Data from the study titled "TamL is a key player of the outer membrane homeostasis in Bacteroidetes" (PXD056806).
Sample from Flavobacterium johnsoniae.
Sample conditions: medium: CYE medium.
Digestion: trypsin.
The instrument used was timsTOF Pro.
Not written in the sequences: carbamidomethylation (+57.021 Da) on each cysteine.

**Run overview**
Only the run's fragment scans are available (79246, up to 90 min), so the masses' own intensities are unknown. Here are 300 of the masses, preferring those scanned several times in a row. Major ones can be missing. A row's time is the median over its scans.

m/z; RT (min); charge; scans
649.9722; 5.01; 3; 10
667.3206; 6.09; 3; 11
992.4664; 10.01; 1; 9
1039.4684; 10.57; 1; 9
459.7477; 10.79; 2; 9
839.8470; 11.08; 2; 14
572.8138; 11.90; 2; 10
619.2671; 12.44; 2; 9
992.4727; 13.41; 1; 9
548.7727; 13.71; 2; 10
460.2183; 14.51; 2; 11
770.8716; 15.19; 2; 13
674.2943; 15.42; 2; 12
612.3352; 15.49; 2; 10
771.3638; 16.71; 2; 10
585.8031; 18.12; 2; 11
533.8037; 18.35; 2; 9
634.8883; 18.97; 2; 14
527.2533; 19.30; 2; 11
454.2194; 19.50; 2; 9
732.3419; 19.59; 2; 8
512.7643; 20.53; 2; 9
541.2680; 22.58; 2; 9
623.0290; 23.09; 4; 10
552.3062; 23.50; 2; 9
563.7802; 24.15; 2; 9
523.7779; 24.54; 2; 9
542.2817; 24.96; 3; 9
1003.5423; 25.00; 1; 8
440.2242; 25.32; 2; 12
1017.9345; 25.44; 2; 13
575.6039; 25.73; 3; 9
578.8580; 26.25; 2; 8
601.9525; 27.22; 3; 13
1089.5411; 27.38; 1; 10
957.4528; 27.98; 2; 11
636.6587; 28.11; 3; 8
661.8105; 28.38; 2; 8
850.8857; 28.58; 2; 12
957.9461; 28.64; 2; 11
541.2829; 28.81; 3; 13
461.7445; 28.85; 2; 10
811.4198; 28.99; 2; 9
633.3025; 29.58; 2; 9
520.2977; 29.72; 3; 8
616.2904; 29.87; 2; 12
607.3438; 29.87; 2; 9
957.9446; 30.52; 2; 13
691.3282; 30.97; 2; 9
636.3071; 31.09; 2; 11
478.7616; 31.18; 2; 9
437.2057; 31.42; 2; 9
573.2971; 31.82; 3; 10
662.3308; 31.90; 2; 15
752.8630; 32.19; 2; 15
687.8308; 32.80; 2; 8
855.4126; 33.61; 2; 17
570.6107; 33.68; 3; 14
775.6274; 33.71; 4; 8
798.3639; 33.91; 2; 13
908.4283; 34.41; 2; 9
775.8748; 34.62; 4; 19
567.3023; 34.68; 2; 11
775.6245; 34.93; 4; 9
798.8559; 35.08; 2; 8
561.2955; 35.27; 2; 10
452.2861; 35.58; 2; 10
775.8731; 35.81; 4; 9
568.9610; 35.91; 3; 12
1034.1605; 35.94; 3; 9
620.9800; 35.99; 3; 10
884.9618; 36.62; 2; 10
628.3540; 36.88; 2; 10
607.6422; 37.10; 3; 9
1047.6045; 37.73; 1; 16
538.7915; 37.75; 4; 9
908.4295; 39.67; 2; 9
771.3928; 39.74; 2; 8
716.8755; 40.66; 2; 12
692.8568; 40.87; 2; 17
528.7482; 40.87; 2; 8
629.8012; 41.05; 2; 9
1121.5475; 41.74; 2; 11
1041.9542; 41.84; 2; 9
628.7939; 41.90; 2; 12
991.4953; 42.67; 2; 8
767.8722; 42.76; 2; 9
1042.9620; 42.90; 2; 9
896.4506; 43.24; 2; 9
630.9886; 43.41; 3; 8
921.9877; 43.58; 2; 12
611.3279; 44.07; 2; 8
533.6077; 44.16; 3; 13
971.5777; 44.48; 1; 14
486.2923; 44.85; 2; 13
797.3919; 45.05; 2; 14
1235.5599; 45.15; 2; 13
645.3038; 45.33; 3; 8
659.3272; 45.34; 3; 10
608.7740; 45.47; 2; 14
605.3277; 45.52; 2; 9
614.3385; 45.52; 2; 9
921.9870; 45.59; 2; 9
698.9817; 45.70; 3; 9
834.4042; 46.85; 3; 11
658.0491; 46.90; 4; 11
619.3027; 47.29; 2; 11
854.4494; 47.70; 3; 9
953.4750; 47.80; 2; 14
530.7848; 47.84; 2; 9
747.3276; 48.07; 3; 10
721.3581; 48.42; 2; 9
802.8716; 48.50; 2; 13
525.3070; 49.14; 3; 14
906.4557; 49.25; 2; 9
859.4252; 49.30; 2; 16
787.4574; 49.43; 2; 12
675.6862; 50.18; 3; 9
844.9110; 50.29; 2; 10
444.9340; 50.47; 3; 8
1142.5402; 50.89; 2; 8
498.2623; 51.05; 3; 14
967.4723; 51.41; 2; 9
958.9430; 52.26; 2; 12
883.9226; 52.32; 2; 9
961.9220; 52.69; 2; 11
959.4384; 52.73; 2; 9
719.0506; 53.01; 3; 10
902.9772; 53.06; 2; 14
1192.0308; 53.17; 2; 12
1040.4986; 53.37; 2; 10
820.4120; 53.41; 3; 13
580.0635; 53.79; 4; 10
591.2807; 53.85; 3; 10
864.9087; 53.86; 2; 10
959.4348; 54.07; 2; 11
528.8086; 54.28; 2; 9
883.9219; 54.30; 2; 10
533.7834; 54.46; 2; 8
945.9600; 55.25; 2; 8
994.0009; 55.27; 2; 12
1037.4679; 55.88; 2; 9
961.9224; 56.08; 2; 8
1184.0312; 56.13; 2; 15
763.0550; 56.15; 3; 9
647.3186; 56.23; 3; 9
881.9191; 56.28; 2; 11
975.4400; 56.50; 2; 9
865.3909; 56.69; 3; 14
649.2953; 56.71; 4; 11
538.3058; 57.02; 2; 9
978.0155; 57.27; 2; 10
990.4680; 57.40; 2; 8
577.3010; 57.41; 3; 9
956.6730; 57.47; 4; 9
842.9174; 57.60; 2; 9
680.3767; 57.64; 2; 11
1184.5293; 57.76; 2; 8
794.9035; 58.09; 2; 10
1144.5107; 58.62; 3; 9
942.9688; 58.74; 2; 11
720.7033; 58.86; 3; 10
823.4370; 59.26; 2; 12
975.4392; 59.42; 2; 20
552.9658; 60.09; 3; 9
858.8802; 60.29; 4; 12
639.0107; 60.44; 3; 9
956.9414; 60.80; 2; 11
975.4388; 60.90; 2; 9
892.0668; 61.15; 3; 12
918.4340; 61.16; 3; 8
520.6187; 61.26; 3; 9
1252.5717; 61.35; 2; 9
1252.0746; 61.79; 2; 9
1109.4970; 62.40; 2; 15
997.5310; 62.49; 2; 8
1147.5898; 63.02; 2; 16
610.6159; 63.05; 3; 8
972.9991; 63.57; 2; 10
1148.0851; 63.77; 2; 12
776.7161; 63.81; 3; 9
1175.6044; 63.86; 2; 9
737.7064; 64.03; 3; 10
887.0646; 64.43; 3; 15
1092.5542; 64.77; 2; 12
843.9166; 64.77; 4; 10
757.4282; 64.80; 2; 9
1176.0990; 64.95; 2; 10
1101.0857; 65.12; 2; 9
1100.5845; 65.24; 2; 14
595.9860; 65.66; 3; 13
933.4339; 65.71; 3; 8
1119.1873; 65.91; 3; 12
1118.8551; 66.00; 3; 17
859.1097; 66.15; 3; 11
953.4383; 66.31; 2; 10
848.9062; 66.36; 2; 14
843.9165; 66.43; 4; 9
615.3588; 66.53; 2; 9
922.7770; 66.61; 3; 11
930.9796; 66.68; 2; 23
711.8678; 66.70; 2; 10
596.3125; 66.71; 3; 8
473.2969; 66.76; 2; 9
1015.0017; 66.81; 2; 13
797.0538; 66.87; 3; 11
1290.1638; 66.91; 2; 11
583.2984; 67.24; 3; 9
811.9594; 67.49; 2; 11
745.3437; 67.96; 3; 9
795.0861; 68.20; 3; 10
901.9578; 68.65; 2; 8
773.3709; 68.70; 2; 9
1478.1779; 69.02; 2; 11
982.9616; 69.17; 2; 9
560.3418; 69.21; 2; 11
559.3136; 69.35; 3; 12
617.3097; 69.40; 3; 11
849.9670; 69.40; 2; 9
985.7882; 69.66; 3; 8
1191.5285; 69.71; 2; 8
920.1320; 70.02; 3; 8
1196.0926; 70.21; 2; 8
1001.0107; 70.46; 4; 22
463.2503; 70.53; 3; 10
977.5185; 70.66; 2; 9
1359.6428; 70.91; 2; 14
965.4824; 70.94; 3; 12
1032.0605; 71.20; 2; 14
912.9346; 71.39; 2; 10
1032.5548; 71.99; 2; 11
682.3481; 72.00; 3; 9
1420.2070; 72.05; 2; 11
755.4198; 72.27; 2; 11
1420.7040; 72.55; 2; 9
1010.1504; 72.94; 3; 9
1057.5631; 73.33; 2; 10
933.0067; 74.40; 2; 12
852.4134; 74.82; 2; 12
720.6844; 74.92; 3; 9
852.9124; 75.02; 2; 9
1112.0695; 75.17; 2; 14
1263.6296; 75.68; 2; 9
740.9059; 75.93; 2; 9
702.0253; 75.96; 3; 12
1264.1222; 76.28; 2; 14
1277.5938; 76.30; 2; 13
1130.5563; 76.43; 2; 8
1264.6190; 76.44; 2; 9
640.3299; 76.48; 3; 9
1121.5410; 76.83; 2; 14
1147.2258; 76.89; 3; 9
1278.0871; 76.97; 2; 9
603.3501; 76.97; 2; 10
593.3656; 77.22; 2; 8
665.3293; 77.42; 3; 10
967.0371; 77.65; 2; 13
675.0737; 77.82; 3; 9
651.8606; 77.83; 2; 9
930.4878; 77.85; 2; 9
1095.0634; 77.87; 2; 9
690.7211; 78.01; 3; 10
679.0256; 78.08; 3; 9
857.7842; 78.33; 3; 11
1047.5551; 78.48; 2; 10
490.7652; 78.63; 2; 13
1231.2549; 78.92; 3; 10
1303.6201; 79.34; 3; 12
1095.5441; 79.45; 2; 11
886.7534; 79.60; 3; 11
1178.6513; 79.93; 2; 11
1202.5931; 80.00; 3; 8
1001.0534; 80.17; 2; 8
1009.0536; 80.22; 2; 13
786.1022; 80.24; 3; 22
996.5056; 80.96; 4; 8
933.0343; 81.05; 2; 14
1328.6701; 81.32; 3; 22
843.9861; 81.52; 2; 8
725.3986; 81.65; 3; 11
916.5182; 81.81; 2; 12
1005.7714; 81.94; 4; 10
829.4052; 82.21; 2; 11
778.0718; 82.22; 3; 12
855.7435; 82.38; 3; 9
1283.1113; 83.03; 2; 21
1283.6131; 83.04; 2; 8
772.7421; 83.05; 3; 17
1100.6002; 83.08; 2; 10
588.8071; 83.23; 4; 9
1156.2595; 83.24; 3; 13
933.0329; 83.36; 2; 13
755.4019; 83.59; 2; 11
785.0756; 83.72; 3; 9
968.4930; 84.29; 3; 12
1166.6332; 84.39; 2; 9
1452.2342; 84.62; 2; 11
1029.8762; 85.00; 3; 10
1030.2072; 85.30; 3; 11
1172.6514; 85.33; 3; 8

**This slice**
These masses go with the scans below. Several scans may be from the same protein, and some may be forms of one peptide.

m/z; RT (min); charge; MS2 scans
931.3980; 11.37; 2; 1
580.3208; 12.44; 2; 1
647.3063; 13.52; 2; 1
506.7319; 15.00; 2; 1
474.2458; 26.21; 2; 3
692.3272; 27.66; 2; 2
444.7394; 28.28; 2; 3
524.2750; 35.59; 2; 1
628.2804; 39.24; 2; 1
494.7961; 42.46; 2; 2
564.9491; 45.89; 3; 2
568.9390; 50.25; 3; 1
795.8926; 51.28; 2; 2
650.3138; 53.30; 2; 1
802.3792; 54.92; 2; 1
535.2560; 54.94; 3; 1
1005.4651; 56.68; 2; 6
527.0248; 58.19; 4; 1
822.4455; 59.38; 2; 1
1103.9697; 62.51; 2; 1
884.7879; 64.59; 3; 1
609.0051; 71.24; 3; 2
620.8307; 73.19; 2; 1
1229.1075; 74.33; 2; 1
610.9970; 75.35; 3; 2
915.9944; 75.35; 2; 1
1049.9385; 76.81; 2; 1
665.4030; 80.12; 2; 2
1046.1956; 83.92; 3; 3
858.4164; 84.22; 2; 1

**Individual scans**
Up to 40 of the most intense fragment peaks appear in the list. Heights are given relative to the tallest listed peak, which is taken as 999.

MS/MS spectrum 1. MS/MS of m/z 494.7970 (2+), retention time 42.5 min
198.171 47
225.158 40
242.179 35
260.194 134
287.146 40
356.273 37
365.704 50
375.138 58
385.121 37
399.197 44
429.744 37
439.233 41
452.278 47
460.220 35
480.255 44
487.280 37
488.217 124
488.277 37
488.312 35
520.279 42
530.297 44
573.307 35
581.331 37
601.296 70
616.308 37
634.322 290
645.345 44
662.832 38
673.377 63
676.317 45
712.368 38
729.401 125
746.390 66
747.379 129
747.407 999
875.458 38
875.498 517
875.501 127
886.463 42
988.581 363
Candidates, best first:
  LKLNMEIK - firm
What each peak is:
198.171 47 unassigned
225.158 40 b2-NH3
242.179 35 unassigned
260.194 134 y2
287.146 40 unassigned
356.273 37 unassigned
365.704 50 unassigned
375.138 58 unassigned
385.121 37 unassigned
399.197 44 unassigned
429.744 37 y7-NH3++
439.233 41 unassigned
452.278 47 unassigned
460.220 35 unassigned
480.255 44 unassigned
487.280 37 unassigned
488.217 124 internal LNME
488.277 37 unassigned
488.312 35 unassigned
520.279 42 y4
530.297 44 unassigned
573.307 35 unassigned
581.331 37 unassigned
601.296 70 unassigned
616.308 37 y5-H2O
634.322 290 y5
645.345 44 unassigned
662.832 38 unassigned
673.377 63 unassigned
676.317 45 unassigned
712.368 38 b6-NH3
729.401 125 b6
746.390 66 unassigned
747.379 129 unassigned
747.407 999 y6
875.458 38 unassigned
875.498 517 unassigned
875.501 127 y7
886.463 42 unassigned
988.581 363 precursor

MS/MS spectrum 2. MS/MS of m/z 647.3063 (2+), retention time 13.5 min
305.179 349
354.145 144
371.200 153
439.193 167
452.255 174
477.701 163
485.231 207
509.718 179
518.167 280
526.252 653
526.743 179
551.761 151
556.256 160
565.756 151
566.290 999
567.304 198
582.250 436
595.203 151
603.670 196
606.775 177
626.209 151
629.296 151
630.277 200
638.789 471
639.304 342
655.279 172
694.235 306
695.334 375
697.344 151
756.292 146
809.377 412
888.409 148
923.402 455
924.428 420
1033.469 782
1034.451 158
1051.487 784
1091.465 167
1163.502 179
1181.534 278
Candidates, best first:
  IEQNNEGGFTGK - firm
What each peak is:
305.179 349 y3
354.145 144 unassigned
371.200 153 unassigned
439.193 167 unassigned
452.255 174 y4
477.701 163 unassigned
485.231 207 b4
509.718 179 unassigned
518.167 280 unassigned
526.252 653 y10++
526.743 179 unassigned
551.761 151 unassigned
556.256 160 unassigned
565.756 151 unassigned
566.290 999 y6
567.304 198 unassigned
582.250 436 b5-NH3
595.203 151 unassigned
603.670 196 unassigned
606.775 177 unassigned
626.209 151 unassigned
629.296 151 unassigned
630.277 200 unassigned
638.789 471 precursor-NH3++
639.304 342 unassigned
655.279 172 unassigned
694.235 306 unassigned
695.334 375 y7
697.344 151 unassigned
756.292 146 unassigned
809.377 412 y8
888.409 148 unassigned
923.402 455 unassigned
924.428 420 unassigned
1033.469 782 y10-H2O
1034.451 158 y10-NH3
1051.487 784 y10
1091.465 167 unassigned
1163.502 179 y11-NH3
1181.534 278 unassigned

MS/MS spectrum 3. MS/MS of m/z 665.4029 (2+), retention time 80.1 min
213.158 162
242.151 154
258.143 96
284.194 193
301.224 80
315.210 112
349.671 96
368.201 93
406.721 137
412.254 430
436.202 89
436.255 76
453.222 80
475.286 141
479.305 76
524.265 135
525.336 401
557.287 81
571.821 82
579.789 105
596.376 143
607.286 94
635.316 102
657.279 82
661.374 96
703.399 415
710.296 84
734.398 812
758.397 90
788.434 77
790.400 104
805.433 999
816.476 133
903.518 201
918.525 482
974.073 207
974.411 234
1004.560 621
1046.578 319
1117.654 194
Candidates, best first:
  VLITSIIDNLTK - firm
What each peak is:
213.158 162 b2
242.151 154 unassigned
258.143 96 unassigned
284.194 193 unassigned
301.224 80 unassigned
315.210 112 unassigned
349.671 96 unassigned
368.201 93 unassigned
406.721 137 unassigned
412.254 430 unassigned
436.202 89 unassigned
436.255 76 unassigned
453.222 80 unassigned
475.286 141 y4
479.305 76 unassigned
524.265 135 unassigned
525.336 401 unassigned
557.287 81 unassigned
571.821 82 unassigned
579.789 105 unassigned
596.376 143 unassigned
607.286 94 unassigned
635.316 102 unassigned
657.279 82 unassigned
661.374 96 unassigned
703.399 415 y6
710.296 84 unassigned
734.398 812 unassigned
758.397 90 unassigned
788.434 77 unassigned
790.400 104 unassigned
805.433 999 unassigned
816.476 133 y7
903.518 201 y8
918.525 482 unassigned
974.073 207 unassigned
974.411 234 unassigned
1004.560 621 y9
1046.578 319 unassigned
1117.654 194 y10
Likely co-fragmented peptide: GIIQIAPLAFMR, charge 2, m/z 665.39; its peaks: 284.194 b3, 412.254 b4, 524.265 y4, 525.336 b5, 596.376 b6, 734.398 y6, 805.433 y7, 918.525 y8, 1046.578 y9

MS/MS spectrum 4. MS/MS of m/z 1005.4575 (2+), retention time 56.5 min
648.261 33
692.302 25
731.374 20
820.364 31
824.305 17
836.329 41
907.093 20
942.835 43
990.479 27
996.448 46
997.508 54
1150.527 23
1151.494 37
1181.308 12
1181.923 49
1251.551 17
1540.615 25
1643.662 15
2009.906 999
Candidates, best first:
  IVGVTCETCAVQDCLER - good
What each peak is:
648.261 33 unassigned
692.302 25 y5
731.374 20 unassigned
820.364 31 y6
824.305 17 unassigned
836.329 41 unassigned
907.093 20 unassigned
942.835 43 unassigned
990.479 27 y8
996.448 46 precursor-H2O++
997.508 54 unassigned
1150.527 23 unassigned
1151.494 37 unassigned
1181.308 12 unassigned
1181.923 49 unassigned
1251.551 17 y10
1540.615 25 y12
1643.662 15 unassigned
2009.906 999 precursor

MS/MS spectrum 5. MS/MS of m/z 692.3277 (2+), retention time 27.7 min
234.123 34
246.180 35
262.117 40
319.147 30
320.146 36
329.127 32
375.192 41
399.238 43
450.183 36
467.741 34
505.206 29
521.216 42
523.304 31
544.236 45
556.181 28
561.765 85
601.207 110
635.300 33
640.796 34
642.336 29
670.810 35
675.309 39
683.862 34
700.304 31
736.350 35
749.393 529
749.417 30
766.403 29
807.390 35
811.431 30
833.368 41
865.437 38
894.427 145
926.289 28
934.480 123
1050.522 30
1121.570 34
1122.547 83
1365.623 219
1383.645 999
Candidates, best first:
  NFGMANPEGYRK - firm
What each peak is:
234.123 34 a2
246.180 35 unassigned
262.117 40 b2
319.147 30 unassigned
320.146 36 unassigned
329.127 32 unassigned
375.192 41 unassigned
399.238 43 unassigned
450.183 36 b4
467.741 34 y8++
505.206 29 unassigned
521.216 42 b5
523.304 31 y4
544.236 45 unassigned
556.181 28 unassigned
561.765 85 y10++
601.207 110 unassigned
635.300 33 y11++
640.796 34 unassigned
642.336 29 unassigned
670.810 35 unassigned
675.309 39 unassigned
683.862 34 unassigned
700.304 31 unassigned
736.350 35 unassigned
749.393 529 y6
749.417 30 unassigned
766.403 29 unassigned
807.390 35 unassigned
811.431 30 unassigned
833.368 41 unassigned
865.437 38 unassigned
894.427 145 unassigned
926.289 28 unassigned
934.480 123 y8
1050.522 30 unassigned
1121.570 34 unassigned
1122.547 83 y10
1365.623 219 unassigned
1383.645 999 precursor

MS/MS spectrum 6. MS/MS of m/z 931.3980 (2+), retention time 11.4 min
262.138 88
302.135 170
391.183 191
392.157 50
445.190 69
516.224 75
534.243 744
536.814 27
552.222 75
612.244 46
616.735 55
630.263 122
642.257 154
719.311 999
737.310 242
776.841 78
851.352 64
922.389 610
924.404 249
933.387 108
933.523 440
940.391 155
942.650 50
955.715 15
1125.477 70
Candidates, best first: unassigned

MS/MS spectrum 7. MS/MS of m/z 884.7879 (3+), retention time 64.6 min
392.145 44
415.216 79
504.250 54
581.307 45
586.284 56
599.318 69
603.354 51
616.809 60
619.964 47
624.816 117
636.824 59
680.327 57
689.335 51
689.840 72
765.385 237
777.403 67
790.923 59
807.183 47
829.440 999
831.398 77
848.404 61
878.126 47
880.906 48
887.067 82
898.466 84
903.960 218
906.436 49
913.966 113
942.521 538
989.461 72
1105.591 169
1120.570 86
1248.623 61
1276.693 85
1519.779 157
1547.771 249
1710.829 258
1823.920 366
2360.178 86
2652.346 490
Candidates, best first:
  ENKNIYSGTIQEGIYLPEGGTIQK - good
What each peak is:
392.145 44 unassigned
415.216 79 unassigned
504.250 54 b9++
581.307 45 b5-H2O
586.284 56 unassigned
599.318 69 b5
603.354 51 y6
616.809 60 unassigned
619.964 47 unassigned
624.816 117 b11++
636.824 59 unassigned
680.327 57 b12-H2O++
689.335 51 b12++
689.840 72 b12++ M+1
765.385 237 b14-H2O++
777.403 67 unassigned
790.923 59 unassigned
807.183 47 unassigned
829.440 999 y8
831.398 77 b7-H2O
848.404 61 unassigned
878.126 47 unassigned
880.906 48 unassigned
887.067 82 unassigned
898.466 84 unassigned
903.960 218 b16-NH3++
906.436 49 b8
913.966 113 unassigned
942.521 538 y9
989.461 72 b9-H2O
1105.591 169 y10
1120.570 86 b10
1248.623 61 b11
1276.693 85 unassigned
1519.779 157 a14
1547.771 249 b14
1710.829 258 b15
1823.920 366 b16
2360.178 86 b22-H2O
2652.346 490 precursor

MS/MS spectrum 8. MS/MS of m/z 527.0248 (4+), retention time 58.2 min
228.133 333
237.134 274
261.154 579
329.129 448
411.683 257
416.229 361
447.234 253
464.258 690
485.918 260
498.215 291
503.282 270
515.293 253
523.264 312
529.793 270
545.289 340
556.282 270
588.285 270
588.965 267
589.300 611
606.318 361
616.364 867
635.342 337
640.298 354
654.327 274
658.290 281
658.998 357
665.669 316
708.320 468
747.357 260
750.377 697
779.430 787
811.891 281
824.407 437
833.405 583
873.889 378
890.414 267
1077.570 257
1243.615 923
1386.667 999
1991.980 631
Candidates, best first:
  INIVHIGDSHIQGDLMTNK - good
What each peak is:
228.133 333 b2
237.134 274 unassigned
261.154 579 y2
329.129 448 unassigned
411.683 257 unassigned
416.229 361 unassigned
447.234 253 unassigned
464.258 690 internal NIVH
485.918 260 unassigned
498.215 291 unassigned
503.282 270 unassigned
515.293 253 unassigned
523.264 312 unassigned
529.793 270 unassigned
545.289 340 unassigned
556.282 270 unassigned
588.285 270 unassigned
588.965 267 y16+++
589.300 611 y5-NH3
606.318 361 y5
616.364 867 unassigned
635.342 337 unassigned
640.298 354 unassigned
654.327 274 unassigned
658.290 281 unassigned
658.998 357 unassigned
665.669 316 unassigned
708.320 468 y13++
747.357 260 unassigned
750.377 697 b14++
779.430 787 unassigned
811.891 281 unassigned
824.407 437 y15-H2O++
833.405 583 y15++
873.889 378 unassigned
890.414 267 unassigned
1077.570 257 unassigned
1243.615 923 y11
1386.667 999 unassigned
1991.980 631 y18

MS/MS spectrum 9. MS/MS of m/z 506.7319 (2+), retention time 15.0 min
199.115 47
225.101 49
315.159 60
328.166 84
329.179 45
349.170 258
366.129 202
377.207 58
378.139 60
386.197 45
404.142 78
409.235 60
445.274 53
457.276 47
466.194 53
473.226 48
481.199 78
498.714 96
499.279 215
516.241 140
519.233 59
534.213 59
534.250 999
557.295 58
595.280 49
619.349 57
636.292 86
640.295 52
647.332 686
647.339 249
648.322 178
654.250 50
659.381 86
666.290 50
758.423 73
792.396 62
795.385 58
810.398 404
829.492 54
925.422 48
Candidates, best first:
  SDYLNADSK - firm
What each peak is:
199.115 47 unassigned
225.101 49 unassigned
315.159 60 unassigned
328.166 84 unassigned
329.179 45 unassigned
349.170 258 y3
366.129 202 b3
377.207 58 unassigned
378.139 60 unassigned
386.197 45 unassigned
404.142 78 unassigned
409.235 60 unassigned
445.274 53 unassigned
457.276 47 unassigned
466.194 53 unassigned
473.226 48 unassigned
481.199 78 unassigned
498.714 96 unassigned
499.279 215 unassigned
516.241 140 y5-H2O
519.233 59 unassigned
534.213 59 unassigned
534.250 999 y5
557.295 58 unassigned
595.280 49 unassigned
619.349 57 unassigned
636.292 86 unassigned
640.295 52 unassigned
647.332 686 unassigned
647.339 249 y6
648.322 178 unassigned
654.250 50 unassigned
659.381 86 unassigned
666.290 50 unassigned
758.423 73 unassigned
792.396 62 unassigned
795.385 58 unassigned
810.398 404 y7
829.492 54 unassigned
925.422 48 y8

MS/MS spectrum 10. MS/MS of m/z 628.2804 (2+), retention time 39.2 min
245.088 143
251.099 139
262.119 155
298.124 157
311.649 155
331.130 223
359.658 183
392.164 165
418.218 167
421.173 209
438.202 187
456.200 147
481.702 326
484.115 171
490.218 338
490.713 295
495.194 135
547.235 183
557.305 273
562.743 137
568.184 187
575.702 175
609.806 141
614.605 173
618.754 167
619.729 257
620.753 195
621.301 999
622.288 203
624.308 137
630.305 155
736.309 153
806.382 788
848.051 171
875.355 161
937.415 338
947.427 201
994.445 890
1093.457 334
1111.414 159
Compared with scan 5, the neutral mass is about 128.09 Da lighter. Recurring here: that scan's b2. Moved by the same mass: scan 5's y6 to 621.301 (y5 here), y8 to 806.382 (y7 here), y10 to 994.445 (y9 here).
Candidates, best first:
  NFGMANPEGYR - good
What each peak is:
245.088 143 unassigned
251.099 139 unassigned
262.119 155 b2
298.124 157 unassigned
311.649 155 unassigned
331.130 223 unassigned
359.658 183 unassigned
392.164 165 unassigned
418.218 167 unassigned
421.173 209 unassigned
438.202 187 unassigned
456.200 147 unassigned
481.702 326 unassigned
484.115 171 unassigned
490.218 338 unassigned
490.713 295 unassigned
495.194 135 unassigned
547.235 183 unassigned
557.305 273 unassigned
562.743 137 y10-NH3++
568.184 187 unassigned
575.702 175 unassigned
609.806 141 unassigned
614.605 173 unassigned
618.754 167 unassigned
619.729 257 unassigned
620.753 195 unassigned
621.301 999 y5
622.288 203 unassigned
624.308 137 unassigned
630.305 155 unassigned
736.309 153 unassigned
806.382 788 y7
848.051 171 unassigned
875.355 161 unassigned
937.415 338 y8
947.427 201 unassigned
994.445 890 y9
1093.457 334 unassigned
1111.414 159 unassigned

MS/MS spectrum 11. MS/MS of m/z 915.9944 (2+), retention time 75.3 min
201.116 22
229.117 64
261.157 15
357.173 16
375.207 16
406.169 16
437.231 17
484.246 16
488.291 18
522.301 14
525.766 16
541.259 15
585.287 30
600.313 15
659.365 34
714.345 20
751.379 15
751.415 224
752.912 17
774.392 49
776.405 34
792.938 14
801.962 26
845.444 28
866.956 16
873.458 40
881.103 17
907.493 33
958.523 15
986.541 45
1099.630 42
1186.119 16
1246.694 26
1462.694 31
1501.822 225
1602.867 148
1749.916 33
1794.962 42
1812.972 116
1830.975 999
Candidates, best first:
  VETPGTFILVDHSIFR - firm
What each peak is:
201.116 22 unassigned
229.117 64 b2
261.157 15 unassigned
357.173 16 unassigned
375.207 16 unassigned
406.169 16 unassigned
437.231 17 unassigned
484.246 16 b5
488.291 18 unassigned
522.301 14 y4
525.766 16 unassigned
541.259 15 unassigned
585.287 30 b6
600.313 15 unassigned
659.365 34 y5
714.345 20 b7-H2O
751.379 15 unassigned
751.415 224 y13++
752.912 17 unassigned
774.392 49 y6
776.405 34 unassigned
792.938 14 y14-H2O++
801.962 26 unassigned
845.444 28 b8
866.956 16 unassigned
873.458 40 y7
881.103 17 unassigned
907.493 33 precursor-NH3++
958.523 15 b9
986.541 45 y8
1099.630 42 y9
1186.119 16 unassigned
1246.694 26 y10
1462.694 31 unassigned
1501.822 225 y13
1602.867 148 y14
1749.916 33 unassigned
1794.962 42 unassigned
1812.972 116 unassigned
1830.975 999 precursor

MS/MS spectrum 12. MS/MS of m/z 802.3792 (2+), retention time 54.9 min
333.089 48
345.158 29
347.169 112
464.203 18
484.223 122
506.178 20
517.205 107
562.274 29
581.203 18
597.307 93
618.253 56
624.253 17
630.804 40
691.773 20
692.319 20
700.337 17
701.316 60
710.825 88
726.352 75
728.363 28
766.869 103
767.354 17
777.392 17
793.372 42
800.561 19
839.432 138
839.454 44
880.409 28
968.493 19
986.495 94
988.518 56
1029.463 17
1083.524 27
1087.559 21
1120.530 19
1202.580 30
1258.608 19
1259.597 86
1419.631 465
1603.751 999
Candidates, best first:
  AICGDTFLELHGDR - firm
What each peak is:
333.089 48 unassigned
345.158 29 b3
347.169 112 y3
464.203 18 unassigned
484.223 122 y4
506.178 20 unassigned
517.205 107 b5
562.274 29 unassigned
581.203 18 unassigned
597.307 93 y5
618.253 56 b6
624.253 17 unassigned
630.804 40 unassigned
691.773 20 unassigned
692.319 20 unassigned
700.337 17 unassigned
701.316 60 y12-H2O++
710.825 88 unassigned
726.352 75 y6
728.363 28 unassigned
766.869 103 y13++
767.354 17 unassigned
777.392 17 unassigned
793.372 42 precursor-H2O++
800.561 19 unassigned
839.432 138 y7
839.454 44 unassigned
880.409 28 unassigned
968.493 19 y8-H2O
986.495 94 y8
988.518 56 unassigned
1029.463 17 unassigned
1083.524 27 unassigned
1087.559 21 y9
1120.530 19 b10
1202.580 30 y10
1258.608 19 unassigned
1259.597 86 y11
1419.631 465 y12
1603.751 999 precursor

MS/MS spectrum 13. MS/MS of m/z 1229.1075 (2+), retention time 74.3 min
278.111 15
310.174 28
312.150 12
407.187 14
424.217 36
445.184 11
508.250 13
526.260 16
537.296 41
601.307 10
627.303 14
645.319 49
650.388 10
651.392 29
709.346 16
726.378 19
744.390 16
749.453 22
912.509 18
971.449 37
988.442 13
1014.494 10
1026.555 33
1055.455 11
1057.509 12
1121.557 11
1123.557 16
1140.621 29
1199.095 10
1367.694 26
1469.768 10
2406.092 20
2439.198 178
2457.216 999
Candidates, best first:
  NTLTNTVDETDLNGGYVLLNYK - firm
What each peak is:
278.111 15 internal GGY
310.174 28 y2
312.150 12 b3-NH3
407.187 14 y3-NH3
424.217 36 y3
445.184 11 unassigned
508.250 13 unassigned
526.260 16 b5-H2O
537.296 41 y4
601.307 10 unassigned
627.303 14 b6-H2O
645.319 49 b6
650.388 10 y5
651.392 29 unassigned
709.346 16 unassigned
726.378 19 b7-H2O
744.390 16 b7
749.453 22 y6
912.509 18 y7
971.449 37 b9-NH3
988.442 13 b9
1014.494 10 y18++
1026.555 33 y9
1055.455 11 unassigned
1057.509 12 unassigned
1121.557 11 y20++
1123.557 16 y10-NH3
1140.621 29 y10
1199.095 10 unassigned
1367.694 26 unassigned
1469.768 10 y13
2406.092 20 unassigned
2439.198 178 unassigned
2457.216 999 precursor

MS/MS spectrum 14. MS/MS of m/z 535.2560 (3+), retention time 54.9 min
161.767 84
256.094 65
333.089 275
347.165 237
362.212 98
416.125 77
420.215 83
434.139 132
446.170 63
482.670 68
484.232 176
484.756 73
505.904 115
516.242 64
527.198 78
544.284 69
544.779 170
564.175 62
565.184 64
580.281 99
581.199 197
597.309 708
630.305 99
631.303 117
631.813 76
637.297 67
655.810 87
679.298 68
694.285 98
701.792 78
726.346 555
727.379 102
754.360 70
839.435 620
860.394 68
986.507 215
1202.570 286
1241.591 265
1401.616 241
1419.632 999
The same neutral mass as scan 12, in a different charge state and at about the same time. The peaks in common include that scan's y3, y4, y5, y6, y7, y8, y10 and y12.
Candidates, best first:
  AICGDTFLELHGDR - firm
What each peak is:
161.767 84 unassigned
256.094 65 unassigned
333.089 275 internal CGD
347.165 237 y3
362.212 98 unassigned
416.125 77 unassigned
420.215 83 y7++
434.139 132 unassigned
446.170 63 internal ICGD
482.670 68 unassigned
484.232 176 y4
484.756 73 y8-H2O++
505.904 115 unassigned
516.242 64 unassigned
527.198 78 unassigned
544.284 69 y9++
544.779 170 unassigned
564.175 62 unassigned
565.184 64 unassigned
580.281 99 y5-NH3
581.199 197 unassigned
597.309 708 y5
630.305 99 y11++
631.303 117 unassigned
631.813 76 unassigned
637.297 67 unassigned
655.810 87 unassigned
679.298 68 unassigned
694.285 98 unassigned
701.792 78 unassigned
726.346 555 y6
727.379 102 unassigned
754.360 70 unassigned
839.435 620 y7
860.394 68 b8-H2O
986.507 215 y8
1202.570 286 y10
1241.591 265 y11-H2O
1401.616 241 y12-H2O
1419.632 999 y12

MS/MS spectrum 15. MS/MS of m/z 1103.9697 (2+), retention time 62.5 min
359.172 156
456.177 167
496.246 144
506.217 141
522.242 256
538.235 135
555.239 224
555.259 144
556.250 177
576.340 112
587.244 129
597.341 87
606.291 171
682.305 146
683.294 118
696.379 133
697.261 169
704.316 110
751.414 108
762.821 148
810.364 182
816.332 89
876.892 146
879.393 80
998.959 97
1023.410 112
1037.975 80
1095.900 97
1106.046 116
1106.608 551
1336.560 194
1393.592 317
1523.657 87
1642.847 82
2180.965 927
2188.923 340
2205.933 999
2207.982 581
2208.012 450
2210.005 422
Candidates, best first:
  EYYVMQGDFYTQGEYGEK - good
What each peak is:
359.172 156 unassigned
456.177 167 b3
496.246 144 unassigned
506.217 141 unassigned
522.242 256 unassigned
538.235 135 unassigned
555.239 224 unassigned
555.259 144 unassigned
556.250 177 unassigned
576.340 112 unassigned
587.244 129 unassigned
597.341 87 unassigned
606.291 171 unassigned
682.305 146 y6
683.294 118 unassigned
696.379 133 unassigned
697.261 169 unassigned
704.316 110 unassigned
751.414 108 unassigned
762.821 148 unassigned
810.364 182 y7
816.332 89 unassigned
876.892 146 unassigned
879.393 80 unassigned
998.959 97 unassigned
1023.410 112 unassigned
1037.975 80 unassigned
1095.900 97 unassigned
1106.046 116 unassigned
1106.608 551 unassigned
1336.560 194 y11
1393.592 317 y12
1523.657 87 unassigned
1642.847 82 unassigned
2180.965 927 unassigned
2188.923 340 unassigned
2205.933 999 unassigned
2207.982 581 unassigned
2208.012 450 unassigned
2210.005 422 unassigned

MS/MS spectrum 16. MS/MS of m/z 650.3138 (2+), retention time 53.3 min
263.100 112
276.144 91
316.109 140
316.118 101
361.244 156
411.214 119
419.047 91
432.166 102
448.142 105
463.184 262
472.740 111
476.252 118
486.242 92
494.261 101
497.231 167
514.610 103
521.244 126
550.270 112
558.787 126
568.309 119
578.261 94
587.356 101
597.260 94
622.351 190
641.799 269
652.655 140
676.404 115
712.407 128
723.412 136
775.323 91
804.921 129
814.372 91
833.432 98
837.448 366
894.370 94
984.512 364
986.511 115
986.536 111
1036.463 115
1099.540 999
Candidates, best first:
  AEDFNTNFITK - firm
What each peak is:
263.100 112 internal DF
276.144 91 unassigned
316.109 140 unassigned
316.118 101 b3
361.244 156 y3
411.214 119 unassigned
419.047 91 unassigned
432.166 102 unassigned
448.142 105 unassigned
463.184 262 b4
472.740 111 unassigned
476.252 118 internal TNFI
486.242 92 unassigned
494.261 101 unassigned
497.231 167 unassigned
514.610 103 unassigned
521.244 126 unassigned
550.270 112 y9++
558.787 126 unassigned
568.309 119 unassigned
578.261 94 unassigned
587.356 101 unassigned
597.260 94 unassigned
622.351 190 y5
641.799 269 precursor-NH3++
652.655 140 unassigned
676.404 115 unassigned
712.407 128 unassigned
723.412 136 y6
775.323 91 unassigned
804.921 129 unassigned
814.372 91 unassigned
833.432 98 unassigned
837.448 366 y7
894.370 94 unassigned
984.512 364 y8
986.511 115 unassigned
986.536 111 unassigned
1036.463 115 unassigned
1099.540 999 y9

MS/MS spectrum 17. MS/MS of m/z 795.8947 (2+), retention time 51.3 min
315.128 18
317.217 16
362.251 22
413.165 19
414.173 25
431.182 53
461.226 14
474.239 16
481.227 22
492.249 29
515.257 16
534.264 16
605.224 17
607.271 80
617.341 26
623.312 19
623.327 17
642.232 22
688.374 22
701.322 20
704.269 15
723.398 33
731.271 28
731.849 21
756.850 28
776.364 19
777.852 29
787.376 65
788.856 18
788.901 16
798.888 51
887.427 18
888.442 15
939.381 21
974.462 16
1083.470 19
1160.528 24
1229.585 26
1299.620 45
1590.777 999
Candidates, best first:
  KYAEDFNTNFITK - firm
What each peak is:
315.128 18 unassigned
317.217 16 unassigned
362.251 22 unassigned
413.165 19 unassigned
414.173 25 unassigned
431.182 53 unassigned
461.226 14 unassigned
474.239 16 b4-H2O
481.227 22 unassigned
492.249 29 b4
515.257 16 unassigned
534.264 16 unassigned
605.224 17 unassigned
607.271 80 b5
617.341 26 unassigned
623.312 19 unassigned
623.327 17 unassigned
642.232 22 unassigned
688.374 22 unassigned
701.322 20 unassigned
704.269 15 unassigned
723.398 33 y6
731.271 28 unassigned
731.849 21 y12++
756.850 28 unassigned
776.364 19 unassigned
777.852 29 unassigned
787.376 65 precursor-NH3++
788.856 18 unassigned
788.901 16 unassigned
798.888 51 unassigned
887.427 18 unassigned
888.442 15 unassigned
939.381 21 unassigned
974.462 16 unassigned
1083.470 19 b9
1160.528 24 unassigned
1229.585 26 unassigned
1299.620 45 y11
1590.777 999 precursor

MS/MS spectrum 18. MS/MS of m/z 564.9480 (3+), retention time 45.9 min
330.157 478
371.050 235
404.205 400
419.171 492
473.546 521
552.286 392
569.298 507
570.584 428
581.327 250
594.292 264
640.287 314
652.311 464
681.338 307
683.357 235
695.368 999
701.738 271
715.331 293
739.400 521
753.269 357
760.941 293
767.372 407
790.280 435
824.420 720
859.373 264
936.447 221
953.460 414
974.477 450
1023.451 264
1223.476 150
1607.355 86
Candidates, best first:
  TKPANGNWENFSSLK - good
What each peak is:
330.157 478 unassigned
371.050 235 unassigned
404.205 400 y7-NH3++
419.171 492 unassigned
473.546 521 unassigned
552.286 392 b6-NH3
569.298 507 b6
570.584 428 unassigned
581.327 250 y5
594.292 264 unassigned
640.287 314 unassigned
652.311 464 unassigned
681.338 307 unassigned
683.357 235 b7
695.368 999 y6
701.738 271 unassigned
715.331 293 unassigned
739.400 521 unassigned
753.269 357 unassigned
760.941 293 unassigned
767.372 407 unassigned
790.280 435 unassigned
824.420 720 y7
859.373 264 unassigned
936.447 221 unassigned
953.460 414 unassigned
974.477 450 unassigned
1023.451 264 unassigned
1223.476 150 unassigned
1607.355 86 unassigned

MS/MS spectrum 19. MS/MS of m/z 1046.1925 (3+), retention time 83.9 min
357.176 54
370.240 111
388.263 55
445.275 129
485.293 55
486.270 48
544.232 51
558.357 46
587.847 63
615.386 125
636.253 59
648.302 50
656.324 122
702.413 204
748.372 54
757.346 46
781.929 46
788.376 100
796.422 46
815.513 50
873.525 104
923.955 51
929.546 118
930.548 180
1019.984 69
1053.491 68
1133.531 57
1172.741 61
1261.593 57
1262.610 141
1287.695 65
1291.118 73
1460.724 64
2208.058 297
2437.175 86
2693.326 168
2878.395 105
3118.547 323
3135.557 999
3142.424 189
Candidates, best first:
  INDIAEKDGFAVWDLYDELGGLSGIGQLK - good
What each peak is:
357.176 54 internal ELGG
370.240 111 unassigned
388.263 55 y3
445.275 129 y4
485.293 55 unassigned
486.270 48 unassigned
544.232 51 unassigned
558.357 46 y5
587.847 63 unassigned
615.386 125 y6
636.253 59 unassigned
648.302 50 unassigned
656.324 122 b6
702.413 204 y7
748.372 54 unassigned
757.346 46 unassigned
781.929 46 y15++
788.376 100 unassigned
796.422 46 unassigned
815.513 50 y8
873.525 104 unassigned
923.955 51 y17-NH3++
929.546 118 y10
930.548 180 unassigned
1019.984 69 unassigned
1053.491 68 unassigned
1133.531 57 unassigned
1172.741 61 unassigned
1261.593 57 b23++
1262.610 141 unassigned
1287.695 65 unassigned
1291.118 73 unassigned
1460.724 64 unassigned
2208.058 297 b19
2437.175 86 unassigned
2693.326 168 unassigned
2878.395 105 unassigned
3118.547 323 unassigned
3135.557 999 unassigned
3142.424 189 unassigned

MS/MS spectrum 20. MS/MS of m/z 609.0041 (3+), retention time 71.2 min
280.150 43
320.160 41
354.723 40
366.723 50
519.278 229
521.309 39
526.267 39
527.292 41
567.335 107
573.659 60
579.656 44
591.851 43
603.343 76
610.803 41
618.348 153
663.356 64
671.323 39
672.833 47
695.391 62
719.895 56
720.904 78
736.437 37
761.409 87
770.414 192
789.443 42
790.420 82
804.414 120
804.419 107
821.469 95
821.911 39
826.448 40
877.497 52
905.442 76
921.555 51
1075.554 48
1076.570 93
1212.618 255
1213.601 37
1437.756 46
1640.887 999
Candidates, best first:
  AITTILHGLTGEVTVN(+0.98)GK - good
What each peak is:
280.150 43 unassigned
320.160 41 unassigned
354.723 40 unassigned
366.723 50 b7-H2O++
519.278 229 y5
521.309 39 unassigned
526.267 39 unassigned
527.292 41 unassigned
567.335 107 unassigned
573.659 60 unassigned
579.656 44 unassigned
591.851 43 unassigned
603.343 76 precursor-NH3+++
610.803 41 unassigned
618.348 153 y6
663.356 64 y13++
671.323 39 unassigned
672.833 47 unassigned
695.391 62 b14-H2O++
719.895 56 y14++
720.904 78 unassigned
736.437 37 unassigned
761.409 87 y15-H2O++
770.414 192 y15++
789.443 42 unassigned
790.420 82 unassigned
804.414 120 y8
804.419 107 unassigned
821.469 95 unassigned
821.911 39 unassigned
826.448 40 unassigned
877.497 52 y17++
905.442 76 y9
921.555 51 unassigned
1075.554 48 y11
1076.570 93 unassigned
1212.618 255 y12
1213.601 37 unassigned
1437.756 46 unassigned
1640.887 999 y16

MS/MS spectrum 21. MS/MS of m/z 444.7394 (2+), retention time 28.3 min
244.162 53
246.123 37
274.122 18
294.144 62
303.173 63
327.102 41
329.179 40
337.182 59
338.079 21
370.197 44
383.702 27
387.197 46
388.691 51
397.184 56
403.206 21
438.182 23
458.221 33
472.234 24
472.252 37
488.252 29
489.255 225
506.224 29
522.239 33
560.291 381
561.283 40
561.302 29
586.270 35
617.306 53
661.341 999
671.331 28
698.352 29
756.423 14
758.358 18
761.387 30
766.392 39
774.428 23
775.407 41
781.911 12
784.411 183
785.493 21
Candidates, best first:
  NLTAWQR - firm
What each peak is:
244.162 53 unassigned
246.123 37 unassigned
274.122 18 unassigned
294.144 62 unassigned
303.173 63 y2
327.102 41 unassigned
329.179 40 b3
337.182 59 unassigned
338.079 21 unassigned
370.197 44 unassigned
383.702 27 unassigned
387.197 46 unassigned
388.691 51 unassigned
397.184 56 unassigned
403.206 21 unassigned
438.182 23 unassigned
458.221 33 unassigned
472.234 24 y3-NH3
472.252 37 internal LTAW
488.252 29 unassigned
489.255 225 y3
506.224 29 unassigned
522.239 33 unassigned
560.291 381 y4
561.283 40 unassigned
561.302 29 unassigned
586.270 35 unassigned
617.306 53 unassigned
661.341 999 y5
671.331 28 unassigned
698.352 29 unassigned
756.423 14 y6-H2O
758.358 18 unassigned
761.387 30 unassigned
766.392 39 unassigned
774.428 23 y6
775.407 41 unassigned
781.911 12 unassigned
784.411 183 unassigned
785.493 21 unassigned

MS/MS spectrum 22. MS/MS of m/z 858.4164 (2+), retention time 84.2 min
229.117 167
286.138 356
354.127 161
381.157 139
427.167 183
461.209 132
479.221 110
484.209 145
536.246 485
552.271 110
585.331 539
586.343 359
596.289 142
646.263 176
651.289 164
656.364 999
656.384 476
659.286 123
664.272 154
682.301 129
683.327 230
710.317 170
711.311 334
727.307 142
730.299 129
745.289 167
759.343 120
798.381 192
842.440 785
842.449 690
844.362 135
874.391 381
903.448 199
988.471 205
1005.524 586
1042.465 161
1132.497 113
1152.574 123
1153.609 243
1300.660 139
Candidates, best first:
  DLGMFFYWAPAEIR - firm
What each peak is:
229.117 167 b2
286.138 356 b3
354.127 161 unassigned
381.157 139 unassigned
427.167 183 unassigned
461.209 132 unassigned
479.221 110 unassigned
484.209 145 unassigned
536.246 485 unassigned
552.271 110 unassigned
585.331 539 y5
586.343 359 unassigned
596.289 142 unassigned
646.263 176 unassigned
651.289 164 unassigned
656.364 999 y6
656.384 476 unassigned
659.286 123 unassigned
664.272 154 unassigned
682.301 129 unassigned
683.327 230 unassigned
710.317 170 unassigned
711.311 334 b6
727.307 142 unassigned
730.299 129 unassigned
745.289 167 unassigned
759.343 120 unassigned
798.381 192 unassigned
842.440 785 unassigned
842.449 690 y7
844.362 135 unassigned
874.391 381 unassigned
903.448 199 unassigned
988.471 205 y8-NH3
1005.524 586 unassigned
1042.465 161 unassigned
1132.497 113 unassigned
1152.574 123 y9
1153.609 243 unassigned
1300.660 139 unassigned

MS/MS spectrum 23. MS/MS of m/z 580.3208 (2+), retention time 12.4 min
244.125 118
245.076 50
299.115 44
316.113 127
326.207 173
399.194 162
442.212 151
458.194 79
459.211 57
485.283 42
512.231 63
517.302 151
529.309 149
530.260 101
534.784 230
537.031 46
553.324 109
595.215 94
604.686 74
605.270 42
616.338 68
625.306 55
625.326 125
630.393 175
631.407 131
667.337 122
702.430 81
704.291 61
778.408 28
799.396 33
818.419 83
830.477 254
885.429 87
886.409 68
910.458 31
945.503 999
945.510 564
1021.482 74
Candidates, best first:
  TIDEAIKQNK - firm
What each peak is:
244.125 118 y2-NH3
245.076 50 unassigned
299.115 44 unassigned
316.113 127 internal DEA
326.207 173 unassigned
399.194 162 unassigned
442.212 151 unassigned
458.194 79 unassigned
459.211 57 b4
485.283 42 unassigned
512.231 63 b5-H2O
517.302 151 y4
529.309 149 unassigned
530.260 101 unassigned
534.784 230 unassigned
537.031 46 unassigned
553.324 109 unassigned
595.215 94 unassigned
604.686 74 unassigned
605.270 42 unassigned
616.338 68 unassigned
625.306 55 unassigned
625.326 125 b6-H2O
630.393 175 y5
631.407 131 unassigned
667.337 122 unassigned
702.430 81 unassigned
704.291 61 unassigned
778.408 28 unassigned
799.396 33 unassigned
818.419 83 unassigned
830.477 254 y7
885.429 87 unassigned
886.409 68 unassigned
910.458 31 unassigned
945.503 999 y8
945.510 564 unassigned
1021.482 74 unassigned

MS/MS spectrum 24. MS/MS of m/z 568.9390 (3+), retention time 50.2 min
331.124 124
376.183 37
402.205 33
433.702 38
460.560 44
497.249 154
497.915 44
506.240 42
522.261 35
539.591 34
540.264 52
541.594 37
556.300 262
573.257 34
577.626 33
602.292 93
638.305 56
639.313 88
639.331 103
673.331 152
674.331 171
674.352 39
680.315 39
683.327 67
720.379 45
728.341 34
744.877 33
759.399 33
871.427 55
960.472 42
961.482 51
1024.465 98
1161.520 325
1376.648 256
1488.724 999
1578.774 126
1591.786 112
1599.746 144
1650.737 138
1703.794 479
Candidates, best first: none found

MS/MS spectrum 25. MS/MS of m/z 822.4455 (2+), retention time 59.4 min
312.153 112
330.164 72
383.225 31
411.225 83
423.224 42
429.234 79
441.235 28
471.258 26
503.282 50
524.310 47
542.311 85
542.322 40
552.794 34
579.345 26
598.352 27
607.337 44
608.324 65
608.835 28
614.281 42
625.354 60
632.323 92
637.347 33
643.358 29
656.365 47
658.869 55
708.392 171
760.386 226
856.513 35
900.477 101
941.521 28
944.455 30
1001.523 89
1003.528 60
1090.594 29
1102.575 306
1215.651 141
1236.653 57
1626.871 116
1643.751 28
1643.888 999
Candidates, best first: unassigned

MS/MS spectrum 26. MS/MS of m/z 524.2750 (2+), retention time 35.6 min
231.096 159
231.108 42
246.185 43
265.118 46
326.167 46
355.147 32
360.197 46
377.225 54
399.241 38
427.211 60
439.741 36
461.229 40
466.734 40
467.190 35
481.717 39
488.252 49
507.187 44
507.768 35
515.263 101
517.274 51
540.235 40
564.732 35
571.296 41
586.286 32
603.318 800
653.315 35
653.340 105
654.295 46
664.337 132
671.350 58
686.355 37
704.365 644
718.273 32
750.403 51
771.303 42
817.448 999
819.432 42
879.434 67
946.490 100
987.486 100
Candidates, best first:
  TEITPEMVK - firm
What each peak is:
231.096 159 b2
231.108 42 unassigned
246.185 43 unassigned
265.118 46 unassigned
326.167 46 b3-H2O
355.147 32 unassigned
360.197 46 y3-NH3
377.225 54 y3
399.241 38 unassigned
427.211 60 unassigned
439.741 36 unassigned
461.229 40 unassigned
466.734 40 unassigned
467.190 35 unassigned
481.717 39 unassigned
488.252 49 y4-H2O
507.187 44 unassigned
507.768 35 unassigned
515.263 101 precursor-H2O++
517.274 51 unassigned
540.235 40 unassigned
564.732 35 unassigned
571.296 41 unassigned
586.286 32 y5-NH3
603.318 800 y5
653.315 35 b6-H2O
653.340 105 unassigned
654.295 46 unassigned
664.337 132 unassigned
671.350 58 unassigned
686.355 37 y6-H2O
704.365 644 y6
718.273 32 unassigned
750.403 51 unassigned
771.303 42 unassigned
817.448 999 y7
819.432 42 unassigned
879.434 67 unassigned
946.490 100 y8
987.486 100 unassigned

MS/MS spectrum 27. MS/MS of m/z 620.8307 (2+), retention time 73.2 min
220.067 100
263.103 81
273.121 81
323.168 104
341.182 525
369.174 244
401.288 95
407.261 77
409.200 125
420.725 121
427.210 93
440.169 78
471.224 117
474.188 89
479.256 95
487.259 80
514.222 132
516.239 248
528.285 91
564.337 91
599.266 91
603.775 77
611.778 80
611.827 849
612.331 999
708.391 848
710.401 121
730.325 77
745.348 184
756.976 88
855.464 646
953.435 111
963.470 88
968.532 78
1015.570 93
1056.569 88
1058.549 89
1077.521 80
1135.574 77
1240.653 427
Candidates, best first:
  QGSLFTEAFLK - firm
What each peak is:
220.067 100 unassigned
263.103 81 unassigned
273.121 81 b3
323.168 104 unassigned
341.182 525 unassigned
369.174 244 b4-NH3
401.288 95 unassigned
407.261 77 y3
409.200 125 unassigned
420.725 121 unassigned
427.210 93 unassigned
440.169 78 unassigned
471.224 117 unassigned
474.188 89 unassigned
479.256 95 unassigned
487.259 80 unassigned
514.222 132 unassigned
516.239 248 b5-NH3
528.285 91 y9++
564.337 91 unassigned
599.266 91 unassigned
603.775 77 unassigned
611.778 80 unassigned
611.827 849 precursor-H2O++
612.331 999 precursor-NH3++
708.391 848 y6
710.401 121 unassigned
730.325 77 unassigned
745.348 184 b7-H2O
756.976 88 unassigned
855.464 646 y7
953.435 111 unassigned
963.470 88 b9-H2O
968.532 78 y8
1015.570 93 unassigned
1056.569 88 unassigned
1058.549 89 unassigned
1077.521 80 b10-NH3
1135.574 77 unassigned
1240.653 427 precursor

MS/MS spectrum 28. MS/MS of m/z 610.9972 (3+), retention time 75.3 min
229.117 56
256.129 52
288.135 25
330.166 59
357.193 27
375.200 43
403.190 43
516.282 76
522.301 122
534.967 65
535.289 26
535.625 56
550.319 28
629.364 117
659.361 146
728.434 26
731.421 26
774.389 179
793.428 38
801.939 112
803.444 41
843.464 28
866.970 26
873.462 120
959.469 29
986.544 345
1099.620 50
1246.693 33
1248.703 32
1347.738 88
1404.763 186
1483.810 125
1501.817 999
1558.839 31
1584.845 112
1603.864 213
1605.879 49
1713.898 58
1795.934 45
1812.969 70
The same neutral mass as scan 11, at another charge and at about the same time. The peaks in common include that scan's y4, y5, y6, y7, y8, y9, y10 and y13.
Candidates, best first:
  VETPGTFILVDHSIFR - firm
What each peak is:
229.117 56 b2
256.129 52 internal TPG
288.135 25 unassigned
330.166 59 b3
357.193 27 unassigned
375.200 43 unassigned
403.190 43 unassigned
516.282 76 internal PGTFI
522.301 122 y4
534.967 65 unassigned
535.289 26 unassigned
535.625 56 unassigned
550.319 28 y9++
629.364 117 internal PGTFIL
659.361 146 y5
728.434 26 unassigned
731.421 26 unassigned
774.389 179 y6
793.428 38 y14-NH3++
801.939 112 y14++
803.444 41 unassigned
843.464 28 unassigned
866.970 26 unassigned
873.462 120 y7
959.469 29 unassigned
986.544 345 y8
1099.620 50 y9
1246.693 33 y10
1248.703 32 unassigned
1347.738 88 y11
1404.763 186 y12
1483.810 125 y13-H2O
1501.817 999 y13
1558.839 31 unassigned
1584.845 112 y14-H2O
1603.864 213 unassigned
1605.879 49 unassigned
1713.898 58 y15-H2O
1795.934 45 unassigned
1812.969 70 unassigned

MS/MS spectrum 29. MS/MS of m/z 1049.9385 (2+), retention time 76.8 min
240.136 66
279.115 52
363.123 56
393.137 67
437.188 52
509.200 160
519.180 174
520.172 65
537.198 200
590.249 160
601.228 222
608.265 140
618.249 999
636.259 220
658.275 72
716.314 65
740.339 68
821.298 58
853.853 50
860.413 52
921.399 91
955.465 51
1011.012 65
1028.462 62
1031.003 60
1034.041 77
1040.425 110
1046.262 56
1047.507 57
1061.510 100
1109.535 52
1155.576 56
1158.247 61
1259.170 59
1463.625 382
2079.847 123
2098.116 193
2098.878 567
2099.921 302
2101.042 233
Candidates, best first:
  DYNGSVPSDDQFFDSFMK - tentative
What each peak is:
240.136 66 unassigned
279.115 52 unassigned
363.123 56 unassigned
393.137 67 b3
437.188 52 unassigned
509.200 160 a5
519.180 174 b5-H2O
520.172 65 b5-NH3
537.198 200 b5
590.249 160 unassigned
601.228 222 unassigned
608.265 140 a6
618.249 999 b6-H2O
636.259 220 b6
658.275 72 unassigned
716.314 65 unassigned
740.339 68 unassigned
821.298 58 unassigned
853.853 50 unassigned
860.413 52 unassigned
921.399 91 y7
955.465 51 unassigned
1011.012 65 unassigned
1028.462 62 unassigned
1031.003 60 unassigned
1034.041 77 unassigned
1040.425 110 unassigned
1046.262 56 unassigned
1047.507 57 unassigned
1061.510 100 unassigned
1109.535 52 unassigned
1155.576 56 unassigned
1158.247 61 unassigned
1259.170 59 unassigned
1463.625 382 y12
2079.847 123 unassigned
2098.116 193 unassigned
2098.878 567 unassigned
2099.921 302 unassigned
2101.042 233 unassigned

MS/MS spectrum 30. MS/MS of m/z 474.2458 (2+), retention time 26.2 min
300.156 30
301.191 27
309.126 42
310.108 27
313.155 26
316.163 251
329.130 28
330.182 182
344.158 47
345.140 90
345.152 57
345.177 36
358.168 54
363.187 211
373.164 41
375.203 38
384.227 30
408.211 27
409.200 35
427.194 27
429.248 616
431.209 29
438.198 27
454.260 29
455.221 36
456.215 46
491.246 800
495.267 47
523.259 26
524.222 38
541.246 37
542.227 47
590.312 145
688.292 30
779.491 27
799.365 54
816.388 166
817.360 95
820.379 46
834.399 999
Candidates, best first: unknown

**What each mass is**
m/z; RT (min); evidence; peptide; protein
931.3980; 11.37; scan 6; unknown; -
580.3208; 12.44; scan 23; TIDEAIKQNK; HTH cro/C1-type domain-containing protein (A0A1M5FYR8)
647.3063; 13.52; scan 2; IEQNNEGGFTGK; DUF4249 domain-containing protein (A0A1M5PXD9)
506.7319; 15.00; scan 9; SDYLNADSK; Copper-containing nitrite reductase (A0A1M5NZE9)
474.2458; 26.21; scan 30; unknown; -
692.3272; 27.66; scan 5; NFGMANPEGYRK; accA
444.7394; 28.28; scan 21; NLTAWQR; accA
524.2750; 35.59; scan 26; TEITPEMVK; Copper-containing nitrite reductase (A0A1M5NZE9)
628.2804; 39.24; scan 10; NFGMANPEGYR; accA
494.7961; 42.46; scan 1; LKLNMEIK; Copper-containing nitrite reductase (A0A1M5NZE9)
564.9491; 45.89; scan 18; TKPANGNWENFSSLK; adenosine deaminase (A5FE69)
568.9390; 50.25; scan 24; unknown; -
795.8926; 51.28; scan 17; KYAEDFNTNFITK; adenosine deaminase (A5FE69)
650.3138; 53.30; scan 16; AEDFNTNFITK; adenosine deaminase (A5FE69)
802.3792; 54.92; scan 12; AICGDTFLELHGDR; accA
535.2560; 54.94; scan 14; AICGDTFLELHGDR; accA
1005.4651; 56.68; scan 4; IVGVTCETCAVQDCLER; HTH cro/C1-type domain-containing protein (A0A1M5FYR8)
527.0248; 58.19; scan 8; INIVHIGDSHIQGDLMTNK; Peptidoglycan-binding LysM (A5FND2)
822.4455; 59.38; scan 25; unknown; -
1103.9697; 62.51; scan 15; EYYVMQGDFYTQGEYGEK; Copper-containing nitrite reductase (A0A1M5NZE9)
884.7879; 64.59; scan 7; ENKNIYSGTIQEGIYLPEGGTIQK; Copper-containing nitrite reductase (A0A1M5NZE9)
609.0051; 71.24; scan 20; AITTILHGLTGEVTVN(+0.98)GK; Copper-containing nitrite reductase (A0A1M5NZE9)
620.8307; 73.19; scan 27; QGSLFTEAFLK; Peptidoglycan-binding LysM (A5FND2)
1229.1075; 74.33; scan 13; NTLTNTVDETDLNGGYVLLNYK; Phosphate-selective porin O and P (A0A1M7EWZ4)
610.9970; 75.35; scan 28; VETPGTFILVDHSIFR; Copper-containing nitrite reductase (A0A1M5NZE9)
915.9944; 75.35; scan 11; VETPGTFILVDHSIFR; Copper-containing nitrite reductase (A0A1M5NZE9)
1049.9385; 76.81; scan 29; DYNGSVPSDDQFFDSFMK (uncertain); adenosine deaminase (A5FE69), if the peptide is right
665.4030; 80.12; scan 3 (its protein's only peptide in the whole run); VLITSIIDNLTK; argC (rests on one peptide)
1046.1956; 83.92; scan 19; INDIAEKDGFAVWDLYDELGGLSGIGQLK; Peptidoglycan-binding LysM (A5FND2)
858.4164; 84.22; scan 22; DLGMFFYWAPAEIR; Phosphate-selective porin O and P (A0A1M7EWZ4)

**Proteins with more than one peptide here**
- Scans 1, 7, 9, 11, 15, 20, 26 and 28: 7 peptides of Copper-containing nitrite reductase (SAMN05444388_105164, A0A1M5NZE9). These scans cover residues 64-71, 191-208, 303-318, 334-357, 409-417, 419-436 and 468-476 of its 479 residues.
- Scans 4 and 23: 2 peptides of HTH cro/C1-type domain-containing protein (SAMN05444388_101172, A0A1M5FYR8). These scans cover residues 377-386 and 449-465 of its 493 residues.
- Scans 5, 10, 12, 14 and 21: 4 peptides of Acetyl-coenzyme A carboxylase carboxyl transferase subunit alpha (accA, A5FNY7). These scans cover residues 52-58, 76-89 and 127-138 of its 317 residues.
- Scans 8, 19 and 27: 3 peptides of Peptidoglycan-binding LysM (Fjoh_0246, A5FND2). These scans cover residues 72-90, 406-434 and 454-464 of its 473 residues.
- Scans 13 and 22: 2 peptides of Phosphate-selective porin O and P (SAMN05444388_11164, A0A1M7EWZ4). These scans cover residues 198-211 and 327-348 of its 431 residues.
- Scans 16, 17 and 18: 3 peptides of adenosine deaminase (Fjoh_3493, A5FE69). These scans cover residues 82-96 and 214-226 of its 471 residues. Scan 29 may belong here too.